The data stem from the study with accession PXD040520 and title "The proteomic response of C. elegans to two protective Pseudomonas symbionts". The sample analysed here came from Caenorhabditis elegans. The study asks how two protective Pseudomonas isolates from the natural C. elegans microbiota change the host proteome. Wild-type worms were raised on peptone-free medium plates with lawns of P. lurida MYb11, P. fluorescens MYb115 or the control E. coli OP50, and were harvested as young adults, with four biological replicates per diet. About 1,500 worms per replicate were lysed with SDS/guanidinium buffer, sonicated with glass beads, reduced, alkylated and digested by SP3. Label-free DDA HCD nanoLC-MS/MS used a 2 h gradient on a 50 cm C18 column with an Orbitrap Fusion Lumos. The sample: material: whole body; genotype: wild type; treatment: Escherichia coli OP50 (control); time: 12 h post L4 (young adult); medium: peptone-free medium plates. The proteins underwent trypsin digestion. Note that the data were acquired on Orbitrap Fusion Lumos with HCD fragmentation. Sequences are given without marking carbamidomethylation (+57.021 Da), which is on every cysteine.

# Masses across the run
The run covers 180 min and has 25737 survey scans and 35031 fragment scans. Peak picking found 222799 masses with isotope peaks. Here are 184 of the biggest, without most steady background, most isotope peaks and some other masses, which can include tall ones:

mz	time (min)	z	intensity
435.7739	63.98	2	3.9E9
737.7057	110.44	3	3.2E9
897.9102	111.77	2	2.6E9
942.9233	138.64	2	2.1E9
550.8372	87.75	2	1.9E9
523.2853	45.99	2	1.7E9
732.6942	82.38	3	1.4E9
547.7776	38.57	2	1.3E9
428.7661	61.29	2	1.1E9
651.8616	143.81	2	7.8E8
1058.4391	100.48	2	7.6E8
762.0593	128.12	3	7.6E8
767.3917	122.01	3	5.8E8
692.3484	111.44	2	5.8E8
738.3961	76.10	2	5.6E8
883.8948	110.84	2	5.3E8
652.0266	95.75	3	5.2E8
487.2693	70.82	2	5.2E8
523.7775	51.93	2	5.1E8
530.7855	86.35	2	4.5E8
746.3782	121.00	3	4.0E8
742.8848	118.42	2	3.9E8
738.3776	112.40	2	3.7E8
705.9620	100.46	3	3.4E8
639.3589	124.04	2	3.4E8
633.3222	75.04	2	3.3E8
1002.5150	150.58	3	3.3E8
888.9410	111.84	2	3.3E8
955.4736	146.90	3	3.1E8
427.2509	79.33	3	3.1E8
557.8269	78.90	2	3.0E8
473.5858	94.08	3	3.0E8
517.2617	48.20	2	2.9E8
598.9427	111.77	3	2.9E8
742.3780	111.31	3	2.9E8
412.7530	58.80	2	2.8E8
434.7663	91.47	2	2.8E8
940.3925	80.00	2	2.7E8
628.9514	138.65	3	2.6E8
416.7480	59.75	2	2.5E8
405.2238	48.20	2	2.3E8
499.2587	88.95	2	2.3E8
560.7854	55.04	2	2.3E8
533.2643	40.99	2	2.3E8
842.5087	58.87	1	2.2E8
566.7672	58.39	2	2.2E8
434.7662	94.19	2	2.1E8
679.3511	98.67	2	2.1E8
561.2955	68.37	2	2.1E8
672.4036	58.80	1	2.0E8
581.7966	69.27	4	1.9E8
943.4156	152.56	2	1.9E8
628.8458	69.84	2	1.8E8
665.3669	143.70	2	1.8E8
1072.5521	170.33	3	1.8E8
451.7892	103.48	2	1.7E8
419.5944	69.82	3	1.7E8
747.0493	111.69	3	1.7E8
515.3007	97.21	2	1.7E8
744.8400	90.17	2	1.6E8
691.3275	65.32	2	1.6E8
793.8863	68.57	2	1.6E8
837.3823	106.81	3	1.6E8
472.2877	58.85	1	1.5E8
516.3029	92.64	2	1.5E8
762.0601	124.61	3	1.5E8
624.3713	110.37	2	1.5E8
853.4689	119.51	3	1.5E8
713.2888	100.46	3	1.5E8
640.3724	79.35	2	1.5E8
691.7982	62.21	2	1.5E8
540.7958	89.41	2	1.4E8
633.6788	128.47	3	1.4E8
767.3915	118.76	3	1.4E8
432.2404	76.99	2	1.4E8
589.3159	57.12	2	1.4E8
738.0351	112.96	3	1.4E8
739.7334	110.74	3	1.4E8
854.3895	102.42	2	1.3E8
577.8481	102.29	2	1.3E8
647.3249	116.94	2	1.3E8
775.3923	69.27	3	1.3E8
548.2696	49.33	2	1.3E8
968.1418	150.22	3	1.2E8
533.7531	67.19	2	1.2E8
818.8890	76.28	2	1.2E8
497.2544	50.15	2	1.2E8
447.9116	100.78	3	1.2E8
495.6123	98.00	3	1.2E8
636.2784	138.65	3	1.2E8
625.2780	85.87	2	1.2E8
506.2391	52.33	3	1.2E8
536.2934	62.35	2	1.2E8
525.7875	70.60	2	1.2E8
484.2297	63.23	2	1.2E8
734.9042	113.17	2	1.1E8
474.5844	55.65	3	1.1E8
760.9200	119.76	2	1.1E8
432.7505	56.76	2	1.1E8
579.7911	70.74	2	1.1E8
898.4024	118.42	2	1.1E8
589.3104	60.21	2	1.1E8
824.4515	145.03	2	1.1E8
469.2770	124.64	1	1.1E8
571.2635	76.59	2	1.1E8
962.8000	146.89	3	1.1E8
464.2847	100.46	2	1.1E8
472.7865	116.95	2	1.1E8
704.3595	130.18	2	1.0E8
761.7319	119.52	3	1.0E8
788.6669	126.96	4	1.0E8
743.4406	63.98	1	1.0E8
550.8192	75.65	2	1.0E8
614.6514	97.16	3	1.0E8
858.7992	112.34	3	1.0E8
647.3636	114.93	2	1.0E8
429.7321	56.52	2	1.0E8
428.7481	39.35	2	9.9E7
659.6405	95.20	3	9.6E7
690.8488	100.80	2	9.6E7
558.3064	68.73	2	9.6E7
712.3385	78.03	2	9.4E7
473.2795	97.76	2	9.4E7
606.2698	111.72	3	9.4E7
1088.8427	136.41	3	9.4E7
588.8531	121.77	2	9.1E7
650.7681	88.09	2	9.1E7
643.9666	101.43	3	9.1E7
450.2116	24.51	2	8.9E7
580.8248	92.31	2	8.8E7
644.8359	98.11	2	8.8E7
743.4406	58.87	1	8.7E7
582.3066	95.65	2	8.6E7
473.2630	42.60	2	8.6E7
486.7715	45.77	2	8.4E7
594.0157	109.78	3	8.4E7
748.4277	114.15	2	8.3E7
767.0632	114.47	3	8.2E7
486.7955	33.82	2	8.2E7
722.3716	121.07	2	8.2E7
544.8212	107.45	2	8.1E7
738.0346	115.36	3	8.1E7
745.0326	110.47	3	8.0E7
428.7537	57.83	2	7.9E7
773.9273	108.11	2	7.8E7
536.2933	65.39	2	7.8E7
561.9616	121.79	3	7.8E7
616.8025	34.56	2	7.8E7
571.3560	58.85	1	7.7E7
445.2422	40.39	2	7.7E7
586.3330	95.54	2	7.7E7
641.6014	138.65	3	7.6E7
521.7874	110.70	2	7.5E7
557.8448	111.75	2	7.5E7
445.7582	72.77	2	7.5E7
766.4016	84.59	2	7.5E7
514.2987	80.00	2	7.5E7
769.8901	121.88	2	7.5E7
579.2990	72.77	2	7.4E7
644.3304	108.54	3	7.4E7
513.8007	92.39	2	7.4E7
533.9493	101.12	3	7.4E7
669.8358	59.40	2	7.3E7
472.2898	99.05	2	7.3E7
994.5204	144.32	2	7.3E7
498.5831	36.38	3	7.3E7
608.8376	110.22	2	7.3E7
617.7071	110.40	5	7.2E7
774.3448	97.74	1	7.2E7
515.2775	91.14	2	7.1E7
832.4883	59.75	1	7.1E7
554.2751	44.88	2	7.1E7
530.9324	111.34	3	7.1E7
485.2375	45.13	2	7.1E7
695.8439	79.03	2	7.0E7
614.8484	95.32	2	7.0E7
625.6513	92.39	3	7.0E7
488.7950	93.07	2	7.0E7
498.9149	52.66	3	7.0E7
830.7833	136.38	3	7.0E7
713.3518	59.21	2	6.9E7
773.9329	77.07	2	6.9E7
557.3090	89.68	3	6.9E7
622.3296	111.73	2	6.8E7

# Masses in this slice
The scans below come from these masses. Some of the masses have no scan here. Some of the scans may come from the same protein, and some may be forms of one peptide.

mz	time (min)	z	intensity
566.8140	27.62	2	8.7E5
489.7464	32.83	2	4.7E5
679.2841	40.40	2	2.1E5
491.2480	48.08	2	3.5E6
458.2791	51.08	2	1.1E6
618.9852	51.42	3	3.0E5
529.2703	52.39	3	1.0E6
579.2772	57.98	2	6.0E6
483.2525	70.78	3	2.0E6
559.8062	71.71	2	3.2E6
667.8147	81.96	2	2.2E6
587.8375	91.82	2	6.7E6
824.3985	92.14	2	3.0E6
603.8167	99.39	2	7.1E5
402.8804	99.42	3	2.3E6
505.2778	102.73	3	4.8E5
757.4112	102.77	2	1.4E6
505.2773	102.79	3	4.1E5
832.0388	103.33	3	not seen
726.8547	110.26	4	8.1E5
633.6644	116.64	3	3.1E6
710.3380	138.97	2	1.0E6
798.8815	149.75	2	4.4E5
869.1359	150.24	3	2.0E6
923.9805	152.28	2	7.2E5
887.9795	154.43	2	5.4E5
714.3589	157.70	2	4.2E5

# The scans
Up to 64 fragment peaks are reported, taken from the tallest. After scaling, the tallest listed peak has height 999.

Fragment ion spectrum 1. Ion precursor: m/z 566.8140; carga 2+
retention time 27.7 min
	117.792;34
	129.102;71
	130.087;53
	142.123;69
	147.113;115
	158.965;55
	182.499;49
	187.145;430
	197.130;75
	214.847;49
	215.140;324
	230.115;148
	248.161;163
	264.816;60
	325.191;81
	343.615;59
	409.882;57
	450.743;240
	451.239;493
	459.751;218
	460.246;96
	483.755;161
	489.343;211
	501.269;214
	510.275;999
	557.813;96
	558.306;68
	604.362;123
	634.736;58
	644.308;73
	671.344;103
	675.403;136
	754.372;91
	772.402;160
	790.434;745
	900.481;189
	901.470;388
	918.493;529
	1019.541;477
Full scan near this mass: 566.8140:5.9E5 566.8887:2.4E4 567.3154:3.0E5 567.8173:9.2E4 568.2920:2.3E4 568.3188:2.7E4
Peak labels: y(1)-H2O (129.102), y(1)-NH3 (130.087), y(1) (147.113), a(2) (187.145), b(2)-H2O (197.130), b(2) (215.140), int. TQ (230.115), y(2) (248.161), b(3)-H2O (325.191), y(8)-H2O(2+) (450.743), y(8)-NH3(2+) (451.239), y(8)(2+) (459.751), y(4) (489.343), y(9)-H2O(2+) (501.269), y(9)(2+) (510.275), parent-H2O(2+) (557.813), parent-NH3(2+) (558.306), y(6) (675.403), b(7)-H2O (754.372), y(7) (790.434), y(8)-H2O (900.481), y(8)-NH3 (901.470), y(8) (918.493), y(9) (1019.541)
Leading candidate: ITQDADKLTK
Estimated confidence: 0.99
Also possible: nothing close

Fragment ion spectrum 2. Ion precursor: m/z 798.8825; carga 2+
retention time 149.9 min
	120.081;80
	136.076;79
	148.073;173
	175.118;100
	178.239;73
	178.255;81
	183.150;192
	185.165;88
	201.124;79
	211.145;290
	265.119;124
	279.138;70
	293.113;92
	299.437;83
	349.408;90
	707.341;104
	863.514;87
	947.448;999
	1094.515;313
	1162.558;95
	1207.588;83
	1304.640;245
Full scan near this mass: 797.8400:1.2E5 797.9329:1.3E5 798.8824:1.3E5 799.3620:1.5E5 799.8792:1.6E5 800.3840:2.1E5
Peak labels: immonium F (120.081), immonium Y (136.076), y(1) (175.118), int. PL-CO (183.150), int. PL (211.145), a(2) (265.119), b(2) (293.113), y(7) (947.448), y(8) (1094.515), y(9) (1207.588), y(10) (1304.640)
Leading candidate: YEPLFPYFAYMR
Estimated confidence: 0.90
Also possible: nothing close

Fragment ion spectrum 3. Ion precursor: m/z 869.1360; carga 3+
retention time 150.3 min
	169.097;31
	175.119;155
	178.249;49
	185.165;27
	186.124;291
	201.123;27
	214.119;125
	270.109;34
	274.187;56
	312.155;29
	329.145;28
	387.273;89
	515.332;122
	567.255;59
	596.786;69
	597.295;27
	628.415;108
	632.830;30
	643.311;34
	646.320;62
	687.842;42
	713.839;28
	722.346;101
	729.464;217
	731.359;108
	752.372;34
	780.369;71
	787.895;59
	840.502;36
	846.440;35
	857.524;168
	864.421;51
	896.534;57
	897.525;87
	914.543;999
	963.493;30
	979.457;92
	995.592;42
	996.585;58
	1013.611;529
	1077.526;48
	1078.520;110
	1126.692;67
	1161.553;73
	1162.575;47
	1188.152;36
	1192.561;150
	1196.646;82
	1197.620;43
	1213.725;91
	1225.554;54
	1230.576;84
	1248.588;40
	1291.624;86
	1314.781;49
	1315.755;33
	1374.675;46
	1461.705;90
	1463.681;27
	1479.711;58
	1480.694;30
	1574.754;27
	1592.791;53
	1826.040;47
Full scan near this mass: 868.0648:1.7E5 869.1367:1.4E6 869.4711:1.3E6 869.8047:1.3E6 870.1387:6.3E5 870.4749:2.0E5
Peak labels: y(1) (175.119), a(2) (186.124), int. TV (201.123), b(2) (214.119), y(2) (274.187), b(3) (329.145), y(3) (387.273), y(4) (515.332), b(12)(2+) (596.786), y(5) (628.415), b(7) (643.311), b(13)(2+) (646.320), b(14)-H2O(2+) (687.842), y(6) (729.464), b(15)-H2O(2+) (731.359), a(8) (752.372), b(8) (780.369), b(16)-H2O(2+) (787.895), y(7)-NH3 (840.502), b(17)(2+) (846.440), y(7) (857.524), y(8)-H2O (896.534), y(8)-NH3 (897.525), y(8) (914.543), y(9)-H2O (995.592), y(9)-NH3 (996.585), y(9) (1013.611), b(11) (1077.526), y(10) (1126.692), b(12) (1192.561), y(23)(2+) (1196.646), y(11) (1213.725), b(13) (1291.624), y(12) (1314.781), b(14)-H2O (1374.675), b(15)-H2O (1461.705), b(15) (1479.711), b(16) (1592.791), y(17) (1826.040)
Leading candidate: NVDGSAVHPTVDVTSLVGQTLQLVR
Estimated confidence: 0.99
Also possible: nothing close

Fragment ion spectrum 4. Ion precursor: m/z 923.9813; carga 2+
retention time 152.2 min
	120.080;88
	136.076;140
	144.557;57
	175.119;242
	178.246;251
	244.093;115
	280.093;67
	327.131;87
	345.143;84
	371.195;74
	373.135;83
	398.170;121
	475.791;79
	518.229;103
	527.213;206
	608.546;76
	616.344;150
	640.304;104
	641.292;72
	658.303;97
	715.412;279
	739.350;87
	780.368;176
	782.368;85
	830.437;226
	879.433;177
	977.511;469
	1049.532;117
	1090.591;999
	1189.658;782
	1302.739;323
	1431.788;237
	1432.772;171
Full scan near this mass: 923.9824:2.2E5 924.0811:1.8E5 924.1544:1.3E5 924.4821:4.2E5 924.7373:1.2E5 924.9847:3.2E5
Peak labels: immonium F (120.080), y(1) (175.119), int. ADG (244.093), b(4)-H2O (327.131), b(4) (345.143), int. QLE (371.195), int. DGAE (373.135), b(5)-H2O (398.170), b(6)-H2O (527.213), y(5) (616.344), b(7)-H2O (640.304), b(7) (658.303), y(6) (715.412), y(7) (830.437), y(8) (977.511), y(9) (1090.591), y(10) (1189.658), y(11) (1302.739), y(12) (1431.788)
Leading candidate: TADGAELVIFDVAQLER
Estimated confidence: 0.99
Also possible: nothing close

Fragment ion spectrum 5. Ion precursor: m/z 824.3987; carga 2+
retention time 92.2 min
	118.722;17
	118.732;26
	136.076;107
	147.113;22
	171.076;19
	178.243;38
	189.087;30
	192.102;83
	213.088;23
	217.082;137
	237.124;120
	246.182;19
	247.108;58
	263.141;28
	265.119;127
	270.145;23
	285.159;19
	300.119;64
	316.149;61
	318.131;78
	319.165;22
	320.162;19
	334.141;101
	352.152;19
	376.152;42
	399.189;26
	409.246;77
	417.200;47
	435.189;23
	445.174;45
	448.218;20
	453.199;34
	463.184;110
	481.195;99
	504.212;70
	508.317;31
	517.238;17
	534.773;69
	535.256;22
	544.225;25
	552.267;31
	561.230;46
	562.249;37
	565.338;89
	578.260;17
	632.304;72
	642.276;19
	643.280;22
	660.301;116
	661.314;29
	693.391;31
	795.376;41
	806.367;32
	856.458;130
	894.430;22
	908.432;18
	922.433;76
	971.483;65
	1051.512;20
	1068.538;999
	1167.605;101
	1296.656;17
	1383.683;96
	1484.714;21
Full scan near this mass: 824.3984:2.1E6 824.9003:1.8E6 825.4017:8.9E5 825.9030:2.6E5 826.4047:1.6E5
Peak labels: immonium Y (136.076), y(1) (147.113), int. TS-H2O (171.076), int. TS (189.087), int. PD (213.088), int. SE (217.082), a(2) (237.124), y(2) (246.182), b(2)-H2O (247.108), int. VY (263.141), b(2) (265.119), int. QGV (285.159), int. TSE-H2O (300.119), int. SEV (316.149), int. TSE (318.131), int. GVY (320.162), b(3)-H2O (334.141), b(3) (352.152), int. PDY (376.152), y(3) (409.246), int. TSEV (417.200), int. YQGV (448.218), a(4) (453.199), b(4)-H2O (463.184), b(4) (481.195), int. PDYQ (504.212), y(4) (508.317), y(9)(2+) (534.773), int. PDYQG (561.230), b(5)-H2O (562.249), y(5) (565.338), int. PDYQGV (660.301), y(6) (693.391), y(7) (856.458), y(8) (971.483), y(9)-NH3 (1051.512), y(9) (1068.538), y(10) (1167.605), y(11) (1296.656), y(12) (1383.683), y(13) (1484.714)
Leading candidate: YTSEVPDYQGVYVK
Estimated confidence: 0.99
Also possible: nothing close

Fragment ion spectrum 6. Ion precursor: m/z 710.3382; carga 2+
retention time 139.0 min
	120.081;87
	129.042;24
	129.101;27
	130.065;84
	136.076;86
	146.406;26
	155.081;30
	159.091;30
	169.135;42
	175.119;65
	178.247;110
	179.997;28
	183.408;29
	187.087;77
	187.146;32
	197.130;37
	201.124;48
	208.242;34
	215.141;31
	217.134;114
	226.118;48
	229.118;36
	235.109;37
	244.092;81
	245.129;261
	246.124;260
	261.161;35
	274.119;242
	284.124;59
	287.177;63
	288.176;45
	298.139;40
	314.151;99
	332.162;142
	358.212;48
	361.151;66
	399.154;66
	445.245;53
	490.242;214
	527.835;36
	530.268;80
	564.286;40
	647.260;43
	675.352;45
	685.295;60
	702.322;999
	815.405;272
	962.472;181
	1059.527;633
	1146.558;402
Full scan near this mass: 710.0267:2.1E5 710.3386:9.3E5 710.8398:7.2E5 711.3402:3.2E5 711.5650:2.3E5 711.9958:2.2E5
Peak labels: immonium F (120.081), immonium W (159.091), y(1) (175.119), int. PF-CO (217.134), int. PF (245.129), a(2) (246.124), int. FI (261.161), b(2) (274.119), int. SPF-H2O (314.151), int. SPF (332.162), int. PFI (358.212), b(3) (361.151), int. SPFI (445.245), y(3) (490.242), y(8)(2+) (530.268), y(5)-NH3 (685.295), y(5) (702.322), b(7) (815.405), y(7) (962.472), y(8) (1059.527), y(9) (1146.558)
Leading candidate: SWSPFIPDWER
Estimated confidence: 0.99
Also possible: nothing close

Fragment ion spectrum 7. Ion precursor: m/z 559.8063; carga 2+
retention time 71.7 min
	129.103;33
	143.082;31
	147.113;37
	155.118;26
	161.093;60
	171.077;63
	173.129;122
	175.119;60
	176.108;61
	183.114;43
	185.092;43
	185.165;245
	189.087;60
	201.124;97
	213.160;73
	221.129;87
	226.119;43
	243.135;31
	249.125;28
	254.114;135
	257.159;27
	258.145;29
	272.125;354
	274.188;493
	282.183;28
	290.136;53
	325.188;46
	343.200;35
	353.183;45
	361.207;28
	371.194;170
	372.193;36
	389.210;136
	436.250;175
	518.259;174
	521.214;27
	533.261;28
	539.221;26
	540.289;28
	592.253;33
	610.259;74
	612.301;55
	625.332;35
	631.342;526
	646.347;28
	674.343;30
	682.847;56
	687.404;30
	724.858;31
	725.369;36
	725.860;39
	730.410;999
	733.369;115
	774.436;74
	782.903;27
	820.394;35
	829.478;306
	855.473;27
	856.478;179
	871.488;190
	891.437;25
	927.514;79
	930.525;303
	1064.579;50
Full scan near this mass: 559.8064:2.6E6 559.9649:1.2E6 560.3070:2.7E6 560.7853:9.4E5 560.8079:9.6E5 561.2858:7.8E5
Peak labels: a(2) (161.093), b(2)-H2O (171.077), int. TV-CO (173.129), y(1) (175.119), int. TV-H2O (183.114), int. VL-CO (185.165), b(2) (189.087), int. TV (201.124), int. VL (213.160), int. LE (243.135), y(2)-NH3 (257.159), b(3)-H2O (272.125), y(2) (274.188), b(3) (290.136), b(4)-H2O (371.194), y(3)-NH3 (372.193), y(4) (518.259), y(5) (631.342), y(7) (829.478), y(8) (930.525)
Leading candidate: STTVVLEDVR
Estimated confidence: 0.99
Also possible: nothing close

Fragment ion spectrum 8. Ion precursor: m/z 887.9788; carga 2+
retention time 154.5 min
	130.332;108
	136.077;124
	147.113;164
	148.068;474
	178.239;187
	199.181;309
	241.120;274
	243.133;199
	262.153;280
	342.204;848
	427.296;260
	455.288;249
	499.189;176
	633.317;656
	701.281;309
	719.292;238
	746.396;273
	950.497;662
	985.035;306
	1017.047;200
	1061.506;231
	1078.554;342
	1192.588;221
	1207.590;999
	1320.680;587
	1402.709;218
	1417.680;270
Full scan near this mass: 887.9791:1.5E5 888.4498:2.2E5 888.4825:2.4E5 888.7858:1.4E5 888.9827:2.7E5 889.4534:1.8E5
Peak labels: a(2) (199.181), int. IE (243.133), b(3) (342.204), a(4) (427.296), b(4) (455.288), y(6) (633.317), y(7) (746.396), y(9) (950.497), y(10) (1078.554), y(11) (1207.590), y(12) (1320.680)
Leading candidate: LIDIIEQGFIGLAGCR
Estimated confidence: 0.90
Also possible: nothing close

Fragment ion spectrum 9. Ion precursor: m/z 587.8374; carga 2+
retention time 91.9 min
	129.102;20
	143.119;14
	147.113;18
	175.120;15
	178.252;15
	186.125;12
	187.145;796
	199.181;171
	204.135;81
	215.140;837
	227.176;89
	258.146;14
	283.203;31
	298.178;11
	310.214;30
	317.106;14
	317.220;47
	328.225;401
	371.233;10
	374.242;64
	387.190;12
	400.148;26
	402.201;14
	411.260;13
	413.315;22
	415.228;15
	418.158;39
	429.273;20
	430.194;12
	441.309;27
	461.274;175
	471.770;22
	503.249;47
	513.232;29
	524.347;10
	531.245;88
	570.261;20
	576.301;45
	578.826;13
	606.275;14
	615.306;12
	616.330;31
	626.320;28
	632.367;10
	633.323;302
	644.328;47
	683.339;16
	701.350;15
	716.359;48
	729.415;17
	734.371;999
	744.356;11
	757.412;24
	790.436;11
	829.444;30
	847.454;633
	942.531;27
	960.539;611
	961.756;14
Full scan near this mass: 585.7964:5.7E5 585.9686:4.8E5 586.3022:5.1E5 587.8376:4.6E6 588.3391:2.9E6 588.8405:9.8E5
Peak labels: y(1)-H2O (129.102), y(1) (147.113), y(2)-H2O (186.125), a(2) (187.145), int. LL-CO (199.181), y(2) (204.135), b(2) (215.140), int. LL (227.176), int. SGI (258.146), b(3)-H2O (310.214), y(3) (317.220), b(3) (328.225), y(4) (374.242), int. ITGD (387.190), a(4) (413.315), y(9)-H2O(2+) (415.228), b(4) (441.309), y(5) (461.274), y(10)-H2O(2+) (471.770), b(5)-H2O (524.347), y(6) (576.301), y(7)-H2O (615.306), y(7) (633.323), y(8)-H2O (716.359), y(8) (734.371), y(9)-H2O (829.444), y(9) (847.454), y(10)-H2O (942.531), y(10) (960.539)
Leading candidate: TLLITGDSGIGK
Estimated confidence: 0.99
Also possible: nothing close

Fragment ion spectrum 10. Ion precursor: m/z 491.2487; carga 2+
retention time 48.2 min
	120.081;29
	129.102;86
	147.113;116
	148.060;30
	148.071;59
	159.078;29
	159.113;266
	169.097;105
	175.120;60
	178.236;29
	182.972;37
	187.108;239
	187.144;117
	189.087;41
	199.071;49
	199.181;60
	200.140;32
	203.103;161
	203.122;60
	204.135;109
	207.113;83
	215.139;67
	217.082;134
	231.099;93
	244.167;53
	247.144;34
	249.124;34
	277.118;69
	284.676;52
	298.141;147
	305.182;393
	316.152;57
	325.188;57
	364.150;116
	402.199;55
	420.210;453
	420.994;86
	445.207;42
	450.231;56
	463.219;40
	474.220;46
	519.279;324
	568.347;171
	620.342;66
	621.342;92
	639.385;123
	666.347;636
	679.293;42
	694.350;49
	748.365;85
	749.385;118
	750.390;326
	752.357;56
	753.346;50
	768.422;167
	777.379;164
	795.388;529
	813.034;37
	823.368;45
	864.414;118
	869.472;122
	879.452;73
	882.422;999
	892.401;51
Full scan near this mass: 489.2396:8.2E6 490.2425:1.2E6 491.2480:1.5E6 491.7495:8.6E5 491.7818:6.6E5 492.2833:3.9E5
Peak labels: immonium F (120.081), y(1)-H2O (129.102), y(1) (147.113), int. TG (159.078), a(2) (159.113), b(2)-H2O (169.097), b(2) (187.108), int. SE-CO (189.087), int. SE-H2O (199.071), y(2) (204.135), int. SE (217.082), int. FV (247.144), int. EF-CO (249.124), int. EF (277.118), b(3)-H2O (298.141), y(3) (305.182), b(3) (316.152), int. SEF (364.150), y(4)-H2O (402.199), y(4) (420.210), b(4)-H2O (445.207), b(4) (463.219), y(5) (519.279), y(6) (666.347), y(7)-H2O (777.379), y(7) (795.388), y(8)-H2O (864.414), y(8) (882.422)
Leading candidate: VSEFVDTGK
Estimated confidence: 0.99
Also possible: nothing close

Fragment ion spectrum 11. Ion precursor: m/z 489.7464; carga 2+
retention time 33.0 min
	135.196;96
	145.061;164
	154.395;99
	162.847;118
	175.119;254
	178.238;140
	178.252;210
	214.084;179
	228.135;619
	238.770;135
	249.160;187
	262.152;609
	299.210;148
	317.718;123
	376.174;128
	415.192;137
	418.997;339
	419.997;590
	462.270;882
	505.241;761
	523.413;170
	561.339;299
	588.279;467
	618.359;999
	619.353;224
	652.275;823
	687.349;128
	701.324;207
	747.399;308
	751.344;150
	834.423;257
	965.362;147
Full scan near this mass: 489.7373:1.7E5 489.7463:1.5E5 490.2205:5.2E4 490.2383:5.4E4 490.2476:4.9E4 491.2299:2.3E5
Peak labels: b(2) (145.061), y(1) (175.119), b(3)-H2O (214.084), y(4) (462.270), y(5) (561.339), y(6) (618.359), y(7) (747.399), y(8) (834.423)
Leading candidate: SGSEGVSSLR
Estimated confidence: 0.99
Also possible: nothing close

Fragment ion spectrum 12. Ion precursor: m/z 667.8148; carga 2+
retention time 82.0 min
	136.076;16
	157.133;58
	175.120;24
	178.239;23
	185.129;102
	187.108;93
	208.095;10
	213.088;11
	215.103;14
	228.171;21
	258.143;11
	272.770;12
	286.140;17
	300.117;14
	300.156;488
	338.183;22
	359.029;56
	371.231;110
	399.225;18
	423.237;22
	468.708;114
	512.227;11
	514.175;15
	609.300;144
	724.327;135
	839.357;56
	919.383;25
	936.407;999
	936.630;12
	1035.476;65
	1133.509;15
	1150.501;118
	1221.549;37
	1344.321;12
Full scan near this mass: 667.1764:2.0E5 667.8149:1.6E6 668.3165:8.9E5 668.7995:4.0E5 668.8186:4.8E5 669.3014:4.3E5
Peak labels: a(2) (157.133), y(1) (175.120), b(2) (185.129), int. DV-CO (187.108), int. PD (213.088), int. DV (215.103), int. ADV (286.140), b(3) (300.156), a(4) (371.231), b(4) (399.225), y(3) (423.237), y(8)(2+) (468.708), y(5) (609.300), y(6) (724.327), y(7) (839.357), y(8)-NH3 (919.383), y(8) (936.407), y(9) (1035.476), y(10) (1150.501), y(11) (1221.549)
Leading candidate: LADVPDDGETFR
Estimated confidence: 0.99
Also possible: nothing close

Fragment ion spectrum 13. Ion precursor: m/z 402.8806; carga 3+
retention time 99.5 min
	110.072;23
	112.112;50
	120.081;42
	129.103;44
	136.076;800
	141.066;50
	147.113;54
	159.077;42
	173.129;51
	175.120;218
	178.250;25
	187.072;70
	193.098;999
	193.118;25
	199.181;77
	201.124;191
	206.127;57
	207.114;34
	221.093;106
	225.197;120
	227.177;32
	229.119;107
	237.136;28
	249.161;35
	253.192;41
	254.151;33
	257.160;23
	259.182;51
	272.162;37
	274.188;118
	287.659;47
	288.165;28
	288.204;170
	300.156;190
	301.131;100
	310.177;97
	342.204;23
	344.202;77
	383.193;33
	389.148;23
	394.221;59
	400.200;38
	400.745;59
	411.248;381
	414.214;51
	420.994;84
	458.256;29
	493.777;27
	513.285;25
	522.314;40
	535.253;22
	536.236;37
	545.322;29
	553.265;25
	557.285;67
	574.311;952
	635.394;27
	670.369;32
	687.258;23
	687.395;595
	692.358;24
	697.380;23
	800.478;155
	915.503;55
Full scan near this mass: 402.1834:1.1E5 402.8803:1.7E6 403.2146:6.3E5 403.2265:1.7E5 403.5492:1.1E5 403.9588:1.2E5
Peak labels: immonium H (110.072), immonium Y (136.076), int. AD-CO (159.077), y(1) (175.120), int. AD (187.072), a(2) (193.098), int. LL-CO (199.181), int. DL-CO (201.124), y(3)(2+) (206.127), b(2) (221.093), int. LL (227.177), int. DL (229.119), int. HV (237.136), y(2)-NH3 (257.160), y(2) (274.188), y(4)(2+) (287.659), int. ADL (300.156), int. YH (301.131), int. DLL (342.204), y(5)(2+) (344.202), b(4)-H2O (389.148), y(3)-NH3 (394.221), int. YHV (400.200), y(6)(2+) (400.745), y(3) (411.248), int. LYH (414.214), y(7)(2+) (458.256), y(8)(2+) (493.777), int. LYHV (513.285), y(4)-NH3 (557.285), y(4) (574.311), y(5)-NH3 (670.369), y(5) (687.395), y(6) (800.478), y(7) (915.503)
Leading candidate: GYADLLYHVR
Estimated confidence: 0.99
Also possible: nothing close

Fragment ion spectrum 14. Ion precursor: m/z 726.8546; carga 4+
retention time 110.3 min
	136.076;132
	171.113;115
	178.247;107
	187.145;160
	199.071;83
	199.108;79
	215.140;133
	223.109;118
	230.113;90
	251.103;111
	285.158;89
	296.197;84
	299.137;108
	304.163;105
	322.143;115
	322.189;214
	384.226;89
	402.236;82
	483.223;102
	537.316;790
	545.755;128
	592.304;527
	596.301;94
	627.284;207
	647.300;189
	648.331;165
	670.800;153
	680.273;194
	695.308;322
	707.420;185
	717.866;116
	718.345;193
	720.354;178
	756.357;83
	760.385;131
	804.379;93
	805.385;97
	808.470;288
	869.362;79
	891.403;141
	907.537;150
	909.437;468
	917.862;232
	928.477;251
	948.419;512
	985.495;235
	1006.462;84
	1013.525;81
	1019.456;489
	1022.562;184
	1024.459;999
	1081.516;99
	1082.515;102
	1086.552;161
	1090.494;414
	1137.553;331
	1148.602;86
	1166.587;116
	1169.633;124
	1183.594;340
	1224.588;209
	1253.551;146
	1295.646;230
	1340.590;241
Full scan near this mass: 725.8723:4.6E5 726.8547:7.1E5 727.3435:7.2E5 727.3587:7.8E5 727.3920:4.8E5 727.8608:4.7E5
Peak labels: immonium Y (136.076), a(2) (187.145), b(2) (215.140), b(3)-H2O (296.197), int. SYA (322.143), y(11)(2+) (545.755), y(12)(2+) (627.284), b(12)(2+) (648.331), y(13)(2+) (670.800), y(7) (804.379), y(16)(2+) (805.385), y(8) (891.403), y(9) (948.419), y(10) (1019.456), y(11) (1090.494), b(11)-H2O (1148.602), b(11) (1166.587), y(12) (1253.551), b(12) (1295.646), y(13) (1340.590)
Leading candidate: LTVLGHELSSEEVAVSYAAGSDQGHGYK
Estimated confidence: 0.90
Also possible: nothing close

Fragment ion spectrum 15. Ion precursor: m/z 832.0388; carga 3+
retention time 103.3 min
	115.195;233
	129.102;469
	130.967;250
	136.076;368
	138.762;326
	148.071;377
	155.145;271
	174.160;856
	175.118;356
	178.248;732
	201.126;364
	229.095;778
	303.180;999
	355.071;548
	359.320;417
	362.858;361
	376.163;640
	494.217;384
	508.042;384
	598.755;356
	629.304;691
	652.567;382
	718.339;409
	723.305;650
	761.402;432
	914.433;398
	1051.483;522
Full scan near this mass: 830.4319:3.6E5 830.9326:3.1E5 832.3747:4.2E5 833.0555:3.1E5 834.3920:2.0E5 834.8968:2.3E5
Peak labels: immonium Y (136.076), y(1) (175.118), b(2) (229.095), y(2) (303.180), b(3) (376.163), y(5) (629.304), y(8) (914.433), y(9) (1051.483)
Leading candidate: NNFYYQLNGVDDHGIDNPDQR
Estimated confidence: 0.90
Also possible: nothing close

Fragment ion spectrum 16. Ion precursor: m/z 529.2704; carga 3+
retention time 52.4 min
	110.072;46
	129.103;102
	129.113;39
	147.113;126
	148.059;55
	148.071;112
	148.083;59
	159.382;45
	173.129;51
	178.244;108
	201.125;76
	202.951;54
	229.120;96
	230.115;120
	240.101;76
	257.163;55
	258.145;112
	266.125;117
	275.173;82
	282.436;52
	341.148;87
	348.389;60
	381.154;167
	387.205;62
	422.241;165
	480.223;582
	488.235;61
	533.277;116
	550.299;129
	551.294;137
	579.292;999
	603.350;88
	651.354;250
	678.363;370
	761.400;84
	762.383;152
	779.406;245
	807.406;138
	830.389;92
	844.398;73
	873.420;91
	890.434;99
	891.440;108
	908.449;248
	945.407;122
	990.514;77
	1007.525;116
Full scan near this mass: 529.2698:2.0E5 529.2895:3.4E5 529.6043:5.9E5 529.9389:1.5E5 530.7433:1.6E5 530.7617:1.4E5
Peak labels: immonium H (110.072), y(1)-H2O (129.103), y(1) (147.113), int. VE-CO (201.125), int. VE (229.120), int. QT (230.115), y(2)-H2O (257.163), y(2)-NH3 (258.145), b(2) (266.125), y(2) (275.173), b(3) (381.154), y(3) (422.241), b(4) (480.223), y(4)-NH3 (533.277), y(4) (550.299), a(5) (551.294), b(5) (579.292), y(5) (651.354), b(6) (678.363), y(6)-H2O (761.400), y(6)-NH3 (762.383), y(6) (779.406), b(7) (807.406), y(7)-H2O (890.434), y(7)-H2O iso1 (891.440), y(7) (908.449), y(8) (1007.525)
Leading candidate: HQDVVVEQTQFQK
Estimated confidence: 0.99
Also possible: nothing close

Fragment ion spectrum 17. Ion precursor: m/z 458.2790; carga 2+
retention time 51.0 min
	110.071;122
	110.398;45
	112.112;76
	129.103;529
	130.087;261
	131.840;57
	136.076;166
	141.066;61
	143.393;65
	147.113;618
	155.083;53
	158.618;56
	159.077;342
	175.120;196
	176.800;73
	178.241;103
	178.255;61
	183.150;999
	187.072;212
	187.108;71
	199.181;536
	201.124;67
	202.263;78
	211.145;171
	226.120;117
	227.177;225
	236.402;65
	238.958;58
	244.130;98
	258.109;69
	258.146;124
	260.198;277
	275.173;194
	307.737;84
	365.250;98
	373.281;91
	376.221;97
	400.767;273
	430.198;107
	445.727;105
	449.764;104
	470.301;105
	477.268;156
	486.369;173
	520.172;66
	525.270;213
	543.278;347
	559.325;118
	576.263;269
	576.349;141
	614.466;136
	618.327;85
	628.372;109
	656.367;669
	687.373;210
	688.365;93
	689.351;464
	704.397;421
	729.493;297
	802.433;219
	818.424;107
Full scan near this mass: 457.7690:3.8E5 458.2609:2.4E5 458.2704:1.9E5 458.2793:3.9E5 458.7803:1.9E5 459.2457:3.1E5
Peak labels: y(1)-H2O (129.103), y(1)-NH3 (130.087), y(1) (147.113), a(2) (159.077), b(2) (187.072), y(2) (260.198), y(5)(2+) (307.737), y(6)(2+) (365.250), y(3) (373.281), b(7)-H2O(2+) (376.221), y(7)(2+) (400.767), b(4) (430.198), parent-NH3(2+) (449.764), int. DKLI (470.301), y(4) (486.369), b(5)-H2O (525.270), b(5) (543.278), y(5) (614.466), a(6) (628.372), b(6) (656.367), y(6) (729.493)
Leading candidate: DADKLIIK
Estimated confidence: 0.99
Also possible: nothing close

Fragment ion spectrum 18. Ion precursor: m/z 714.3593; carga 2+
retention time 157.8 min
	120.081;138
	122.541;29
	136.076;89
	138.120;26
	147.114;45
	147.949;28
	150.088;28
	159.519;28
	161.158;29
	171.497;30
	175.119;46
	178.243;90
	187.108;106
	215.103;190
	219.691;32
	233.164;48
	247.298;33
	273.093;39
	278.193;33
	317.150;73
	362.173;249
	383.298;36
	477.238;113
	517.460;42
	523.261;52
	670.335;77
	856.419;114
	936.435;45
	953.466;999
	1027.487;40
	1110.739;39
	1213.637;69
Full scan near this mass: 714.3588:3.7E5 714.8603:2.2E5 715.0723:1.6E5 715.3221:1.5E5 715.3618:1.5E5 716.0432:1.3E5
Peak labels: immonium F (120.081), immonium Y (136.076), y(1) (175.119), a(2) (187.108), b(2) (215.103), b(3) (362.173), y(7)(2+) (477.238), y(4) (523.261), y(5) (670.335), y(6) (856.419), y(7)-NH3 (936.435), y(7) (953.466), y(9) (1213.637)
Leading candidate: DVFLPWFNAYR
Estimated confidence: 0.99
Also possible: nothing close

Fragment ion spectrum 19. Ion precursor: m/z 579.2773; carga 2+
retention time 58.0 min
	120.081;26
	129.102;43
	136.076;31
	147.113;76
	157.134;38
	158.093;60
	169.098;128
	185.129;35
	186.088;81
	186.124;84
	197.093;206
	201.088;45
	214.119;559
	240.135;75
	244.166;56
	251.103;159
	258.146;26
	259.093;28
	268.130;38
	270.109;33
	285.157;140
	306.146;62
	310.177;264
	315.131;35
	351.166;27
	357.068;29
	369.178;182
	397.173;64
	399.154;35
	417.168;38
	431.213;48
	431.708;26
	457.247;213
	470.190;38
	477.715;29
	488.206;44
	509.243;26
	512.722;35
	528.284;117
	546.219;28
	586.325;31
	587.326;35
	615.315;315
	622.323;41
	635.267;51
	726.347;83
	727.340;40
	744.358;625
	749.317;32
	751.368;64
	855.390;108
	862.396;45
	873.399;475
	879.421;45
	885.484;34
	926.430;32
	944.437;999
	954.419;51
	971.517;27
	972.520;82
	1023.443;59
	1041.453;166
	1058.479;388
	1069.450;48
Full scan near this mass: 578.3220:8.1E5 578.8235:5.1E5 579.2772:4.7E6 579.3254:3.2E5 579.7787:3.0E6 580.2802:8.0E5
Peak labels: immonium F (120.081), y(1)-H2O (129.102), immonium Y (136.076), y(1) (147.113), int. NA-CO (158.093), int. NA (186.088), a(2) (186.124), b(2)-NH3 (197.093), int. AE (201.088), b(2) (214.119), int. EE (259.093), b(3)-NH3 (268.130), b(3) (285.157), int. SAF (306.146), y(2) (310.177), int. NAE (315.131), b(4)-NH3 (397.173), y(3) (457.247), y(4) (528.284), y(5) (615.315), y(6)-H2O (726.347), y(6) (744.358), y(7)-H2O (855.390), y(7) (873.399), y(8)-H2O (926.430), y(8) (944.437), y(9)-NH3 (1041.453), y(9) (1058.479)
Leading candidate: VNAEESAFYK
Estimated confidence: 0.99
Also possible: nothing close

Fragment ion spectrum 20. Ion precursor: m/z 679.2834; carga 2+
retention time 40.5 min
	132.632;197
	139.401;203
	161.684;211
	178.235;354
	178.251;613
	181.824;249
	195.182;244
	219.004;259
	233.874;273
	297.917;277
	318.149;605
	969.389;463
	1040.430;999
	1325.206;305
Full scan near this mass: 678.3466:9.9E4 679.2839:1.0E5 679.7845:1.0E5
Peak labels: b(3) (318.149), y(7) (969.389), y(8) (1040.430)
Leading candidate: M(ox)GIANYNNECR
Estimated confidence: 0.60
Also possible: nothing close

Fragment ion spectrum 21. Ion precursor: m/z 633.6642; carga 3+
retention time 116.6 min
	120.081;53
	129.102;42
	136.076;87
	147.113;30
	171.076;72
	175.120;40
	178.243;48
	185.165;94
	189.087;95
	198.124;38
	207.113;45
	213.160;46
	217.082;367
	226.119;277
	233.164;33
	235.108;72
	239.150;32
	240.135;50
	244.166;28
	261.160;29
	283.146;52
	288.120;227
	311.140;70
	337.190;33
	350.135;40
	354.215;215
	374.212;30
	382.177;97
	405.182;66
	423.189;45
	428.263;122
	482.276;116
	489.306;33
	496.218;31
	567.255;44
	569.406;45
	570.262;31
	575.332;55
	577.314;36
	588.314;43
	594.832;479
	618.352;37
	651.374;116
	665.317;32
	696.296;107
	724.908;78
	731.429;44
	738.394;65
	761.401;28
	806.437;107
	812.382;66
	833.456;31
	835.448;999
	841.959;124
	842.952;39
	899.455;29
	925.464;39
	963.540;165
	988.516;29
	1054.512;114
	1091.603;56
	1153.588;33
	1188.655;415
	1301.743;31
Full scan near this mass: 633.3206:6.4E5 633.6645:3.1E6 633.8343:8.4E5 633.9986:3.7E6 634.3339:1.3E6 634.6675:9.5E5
Peak labels: immonium F (120.081), immonium Y (136.076), y(1) (175.120), a(2) (189.087), int. PQ-CO (198.124), int. AY-CO (207.113), b(2) (217.082), int. PQ (226.119), int. FL-CO (233.164), int. AY (235.108), int. FL (261.160), int. YF-CO (283.146), b(3) (288.120), int. YF (311.140), int. DAY (350.135), int. PQK (354.215), int. AYF (382.177), y(4) (428.263), y(8)(2+) (482.276), y(5) (575.332), y(10)(2+) (594.832), y(11)(2+) (651.374), y(12)(2+) (724.908), y(6) (738.394), int. PQKPYF (761.401), y(13)(2+) (806.437), y(7) (835.448), y(14)(2+) (841.959), y(8) (963.540), y(9) (1091.603), y(10) (1188.655), y(11) (1301.743)
Leading candidate: TDAYFLPQKPYFPVGR
Estimated confidence: 0.99
Also possible: nothing close

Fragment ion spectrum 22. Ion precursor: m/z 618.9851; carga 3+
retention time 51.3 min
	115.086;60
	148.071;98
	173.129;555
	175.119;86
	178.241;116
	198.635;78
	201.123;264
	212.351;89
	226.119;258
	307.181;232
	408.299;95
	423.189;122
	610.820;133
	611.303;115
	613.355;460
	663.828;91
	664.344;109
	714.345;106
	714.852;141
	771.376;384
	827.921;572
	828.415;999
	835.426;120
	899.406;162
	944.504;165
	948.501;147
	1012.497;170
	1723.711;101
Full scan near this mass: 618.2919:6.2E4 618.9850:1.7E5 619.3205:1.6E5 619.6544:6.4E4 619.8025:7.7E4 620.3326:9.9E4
Peak labels: a(2) (173.129), y(1) (175.119), b(2) (201.123), y(5)(2+) (307.181), y(5) (613.355), y(12)(2+) (663.828), y(13)(2+) (714.345), y(13)(2+) iso1 (714.852), y(14)(2+) (771.376), y(15)(2+) (827.921)
Leading candidate: TVLNTQQAAEADPANRR
Estimated confidence: 0.90
Also possible: nothing close

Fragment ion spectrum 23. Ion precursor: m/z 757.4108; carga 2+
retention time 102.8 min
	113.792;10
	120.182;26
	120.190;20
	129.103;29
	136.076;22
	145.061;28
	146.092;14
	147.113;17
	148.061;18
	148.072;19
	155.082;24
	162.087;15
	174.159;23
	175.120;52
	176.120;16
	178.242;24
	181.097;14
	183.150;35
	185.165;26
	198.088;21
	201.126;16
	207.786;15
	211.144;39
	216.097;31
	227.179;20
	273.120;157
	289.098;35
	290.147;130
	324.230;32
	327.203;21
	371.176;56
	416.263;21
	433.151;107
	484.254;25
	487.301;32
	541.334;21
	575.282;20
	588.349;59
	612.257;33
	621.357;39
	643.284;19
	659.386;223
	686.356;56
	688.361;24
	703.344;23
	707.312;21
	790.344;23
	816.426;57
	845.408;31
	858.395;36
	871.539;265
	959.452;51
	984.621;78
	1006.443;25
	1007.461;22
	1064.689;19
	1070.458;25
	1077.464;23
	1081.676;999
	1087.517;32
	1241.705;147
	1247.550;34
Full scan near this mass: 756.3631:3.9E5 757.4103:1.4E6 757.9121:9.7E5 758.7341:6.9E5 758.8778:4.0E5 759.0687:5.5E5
Peak labels: b(2) (145.061), y(1) (175.120), int. PI-CO (183.150), int. PI (211.144), b(3) (273.120), int. QC (289.098), int. PIL (324.230), int. CPI (371.176), y(4) (416.263), b(4) (433.151), y(5) (487.301), y(6) (588.349), y(12)(2+) (621.357), b(6) (643.284), y(7) (659.386), y(9) (871.539), y(10) (984.621), y(11) (1081.676), y(12) (1241.705)
Leading candidate: SGQCPILVATAVAAR
Estimated confidence: 0.99
Also possible: nothing close

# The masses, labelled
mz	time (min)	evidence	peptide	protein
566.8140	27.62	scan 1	ITQDADKLTK	pmp-5
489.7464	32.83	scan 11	SGSEGVSSLR	hpo-34
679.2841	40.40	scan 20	M(ox)GIANYNNECR (uncertain)	iars-1, if the peptide is right
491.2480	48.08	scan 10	VSEFVDTGK	pmp-5
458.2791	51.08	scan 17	DADKLIIK	iars-1
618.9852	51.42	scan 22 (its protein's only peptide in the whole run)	TVLNTQQAAEADPANRR	mfn-1 (rests on one peptide)
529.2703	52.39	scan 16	HQDVVVEQTQFQK	hpo-34
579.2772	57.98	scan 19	VNAEESAFYK	pmp-5
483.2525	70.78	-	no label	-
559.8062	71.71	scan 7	STTVVLEDVR	hpo-34
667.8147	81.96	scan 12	LADVPDDGETFR	C39B5.5
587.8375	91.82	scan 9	TLLITGDSGIGK	pmp-5
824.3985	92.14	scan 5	YTSEVPDYQGVYVK	iars-1
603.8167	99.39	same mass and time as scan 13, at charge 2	GYADLLYHVR	iars-1
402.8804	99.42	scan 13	GYADLLYHVR	iars-1
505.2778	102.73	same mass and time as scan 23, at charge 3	SGQCPILVATAVAAR	vbh-1
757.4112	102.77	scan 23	SGQCPILVATAVAAR	vbh-1
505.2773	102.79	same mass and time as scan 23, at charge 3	SGQCPILVATAVAAR	vbh-1
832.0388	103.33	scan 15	NNFYYQLNGVDDHGIDNPDQR	pmp-5
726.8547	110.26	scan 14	LTVLGHELSSEEVAVSYAAGSDQGHGYK	iars-1
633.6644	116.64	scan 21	TDAYFLPQKPYFPVGR	pmp-5
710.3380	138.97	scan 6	SWSPFIPDWER	C39B5.5
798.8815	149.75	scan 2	YEPLFPYFAYMR	iars-1
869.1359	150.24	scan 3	NVDGSAVHPTVDVTSLVGQTLQLVR	iars-1
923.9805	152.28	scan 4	TADGAELVIFDVAQLER	F42A8.1
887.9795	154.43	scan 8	LIDIIEQGFIGLAGCR	vbh-1
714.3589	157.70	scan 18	DVFLPWFNAYR	iars-1

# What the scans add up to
- Scans 1, 9, 10, 15, 19 and 21: 6 peptides of ABC transporter domain-containing protein (pmp-5, H2L034). These scans cover residues 122-152, 229-238, 343-351, 409-420 and 444-459 of its 598 residues.
- Scans 2, 3, 5, 13, 14, 17 and 18: 7 peptides of Isoleucine--tRNA ligase, cytoplasmic (iars-1, Q21926). These scans cover residues 289-300, 359-380, 652-662, 927-954, 1094-1103 and 1117-1141 of its 1141 residues. Scan 20 may belong here too.
- Scans 6 and 12: 2 peptides of Cystatin domain-containing protein (C39B5.5, C2BR91). These scans cover residues 65-76 and 175-185 of its 200 residues.
- Scans 7, 11 and 16: 3 peptides of Protein kinase domain-containing protein (hpo-34, Q93637). These scans cover residues 465-484 and 518-530 of its 772 residues.
- Scans 8 and 23: 2 peptides of RNA helicase (vbh-1, Q65XX1). These scans cover residues 284-299 and 446-460 of its 660 residues.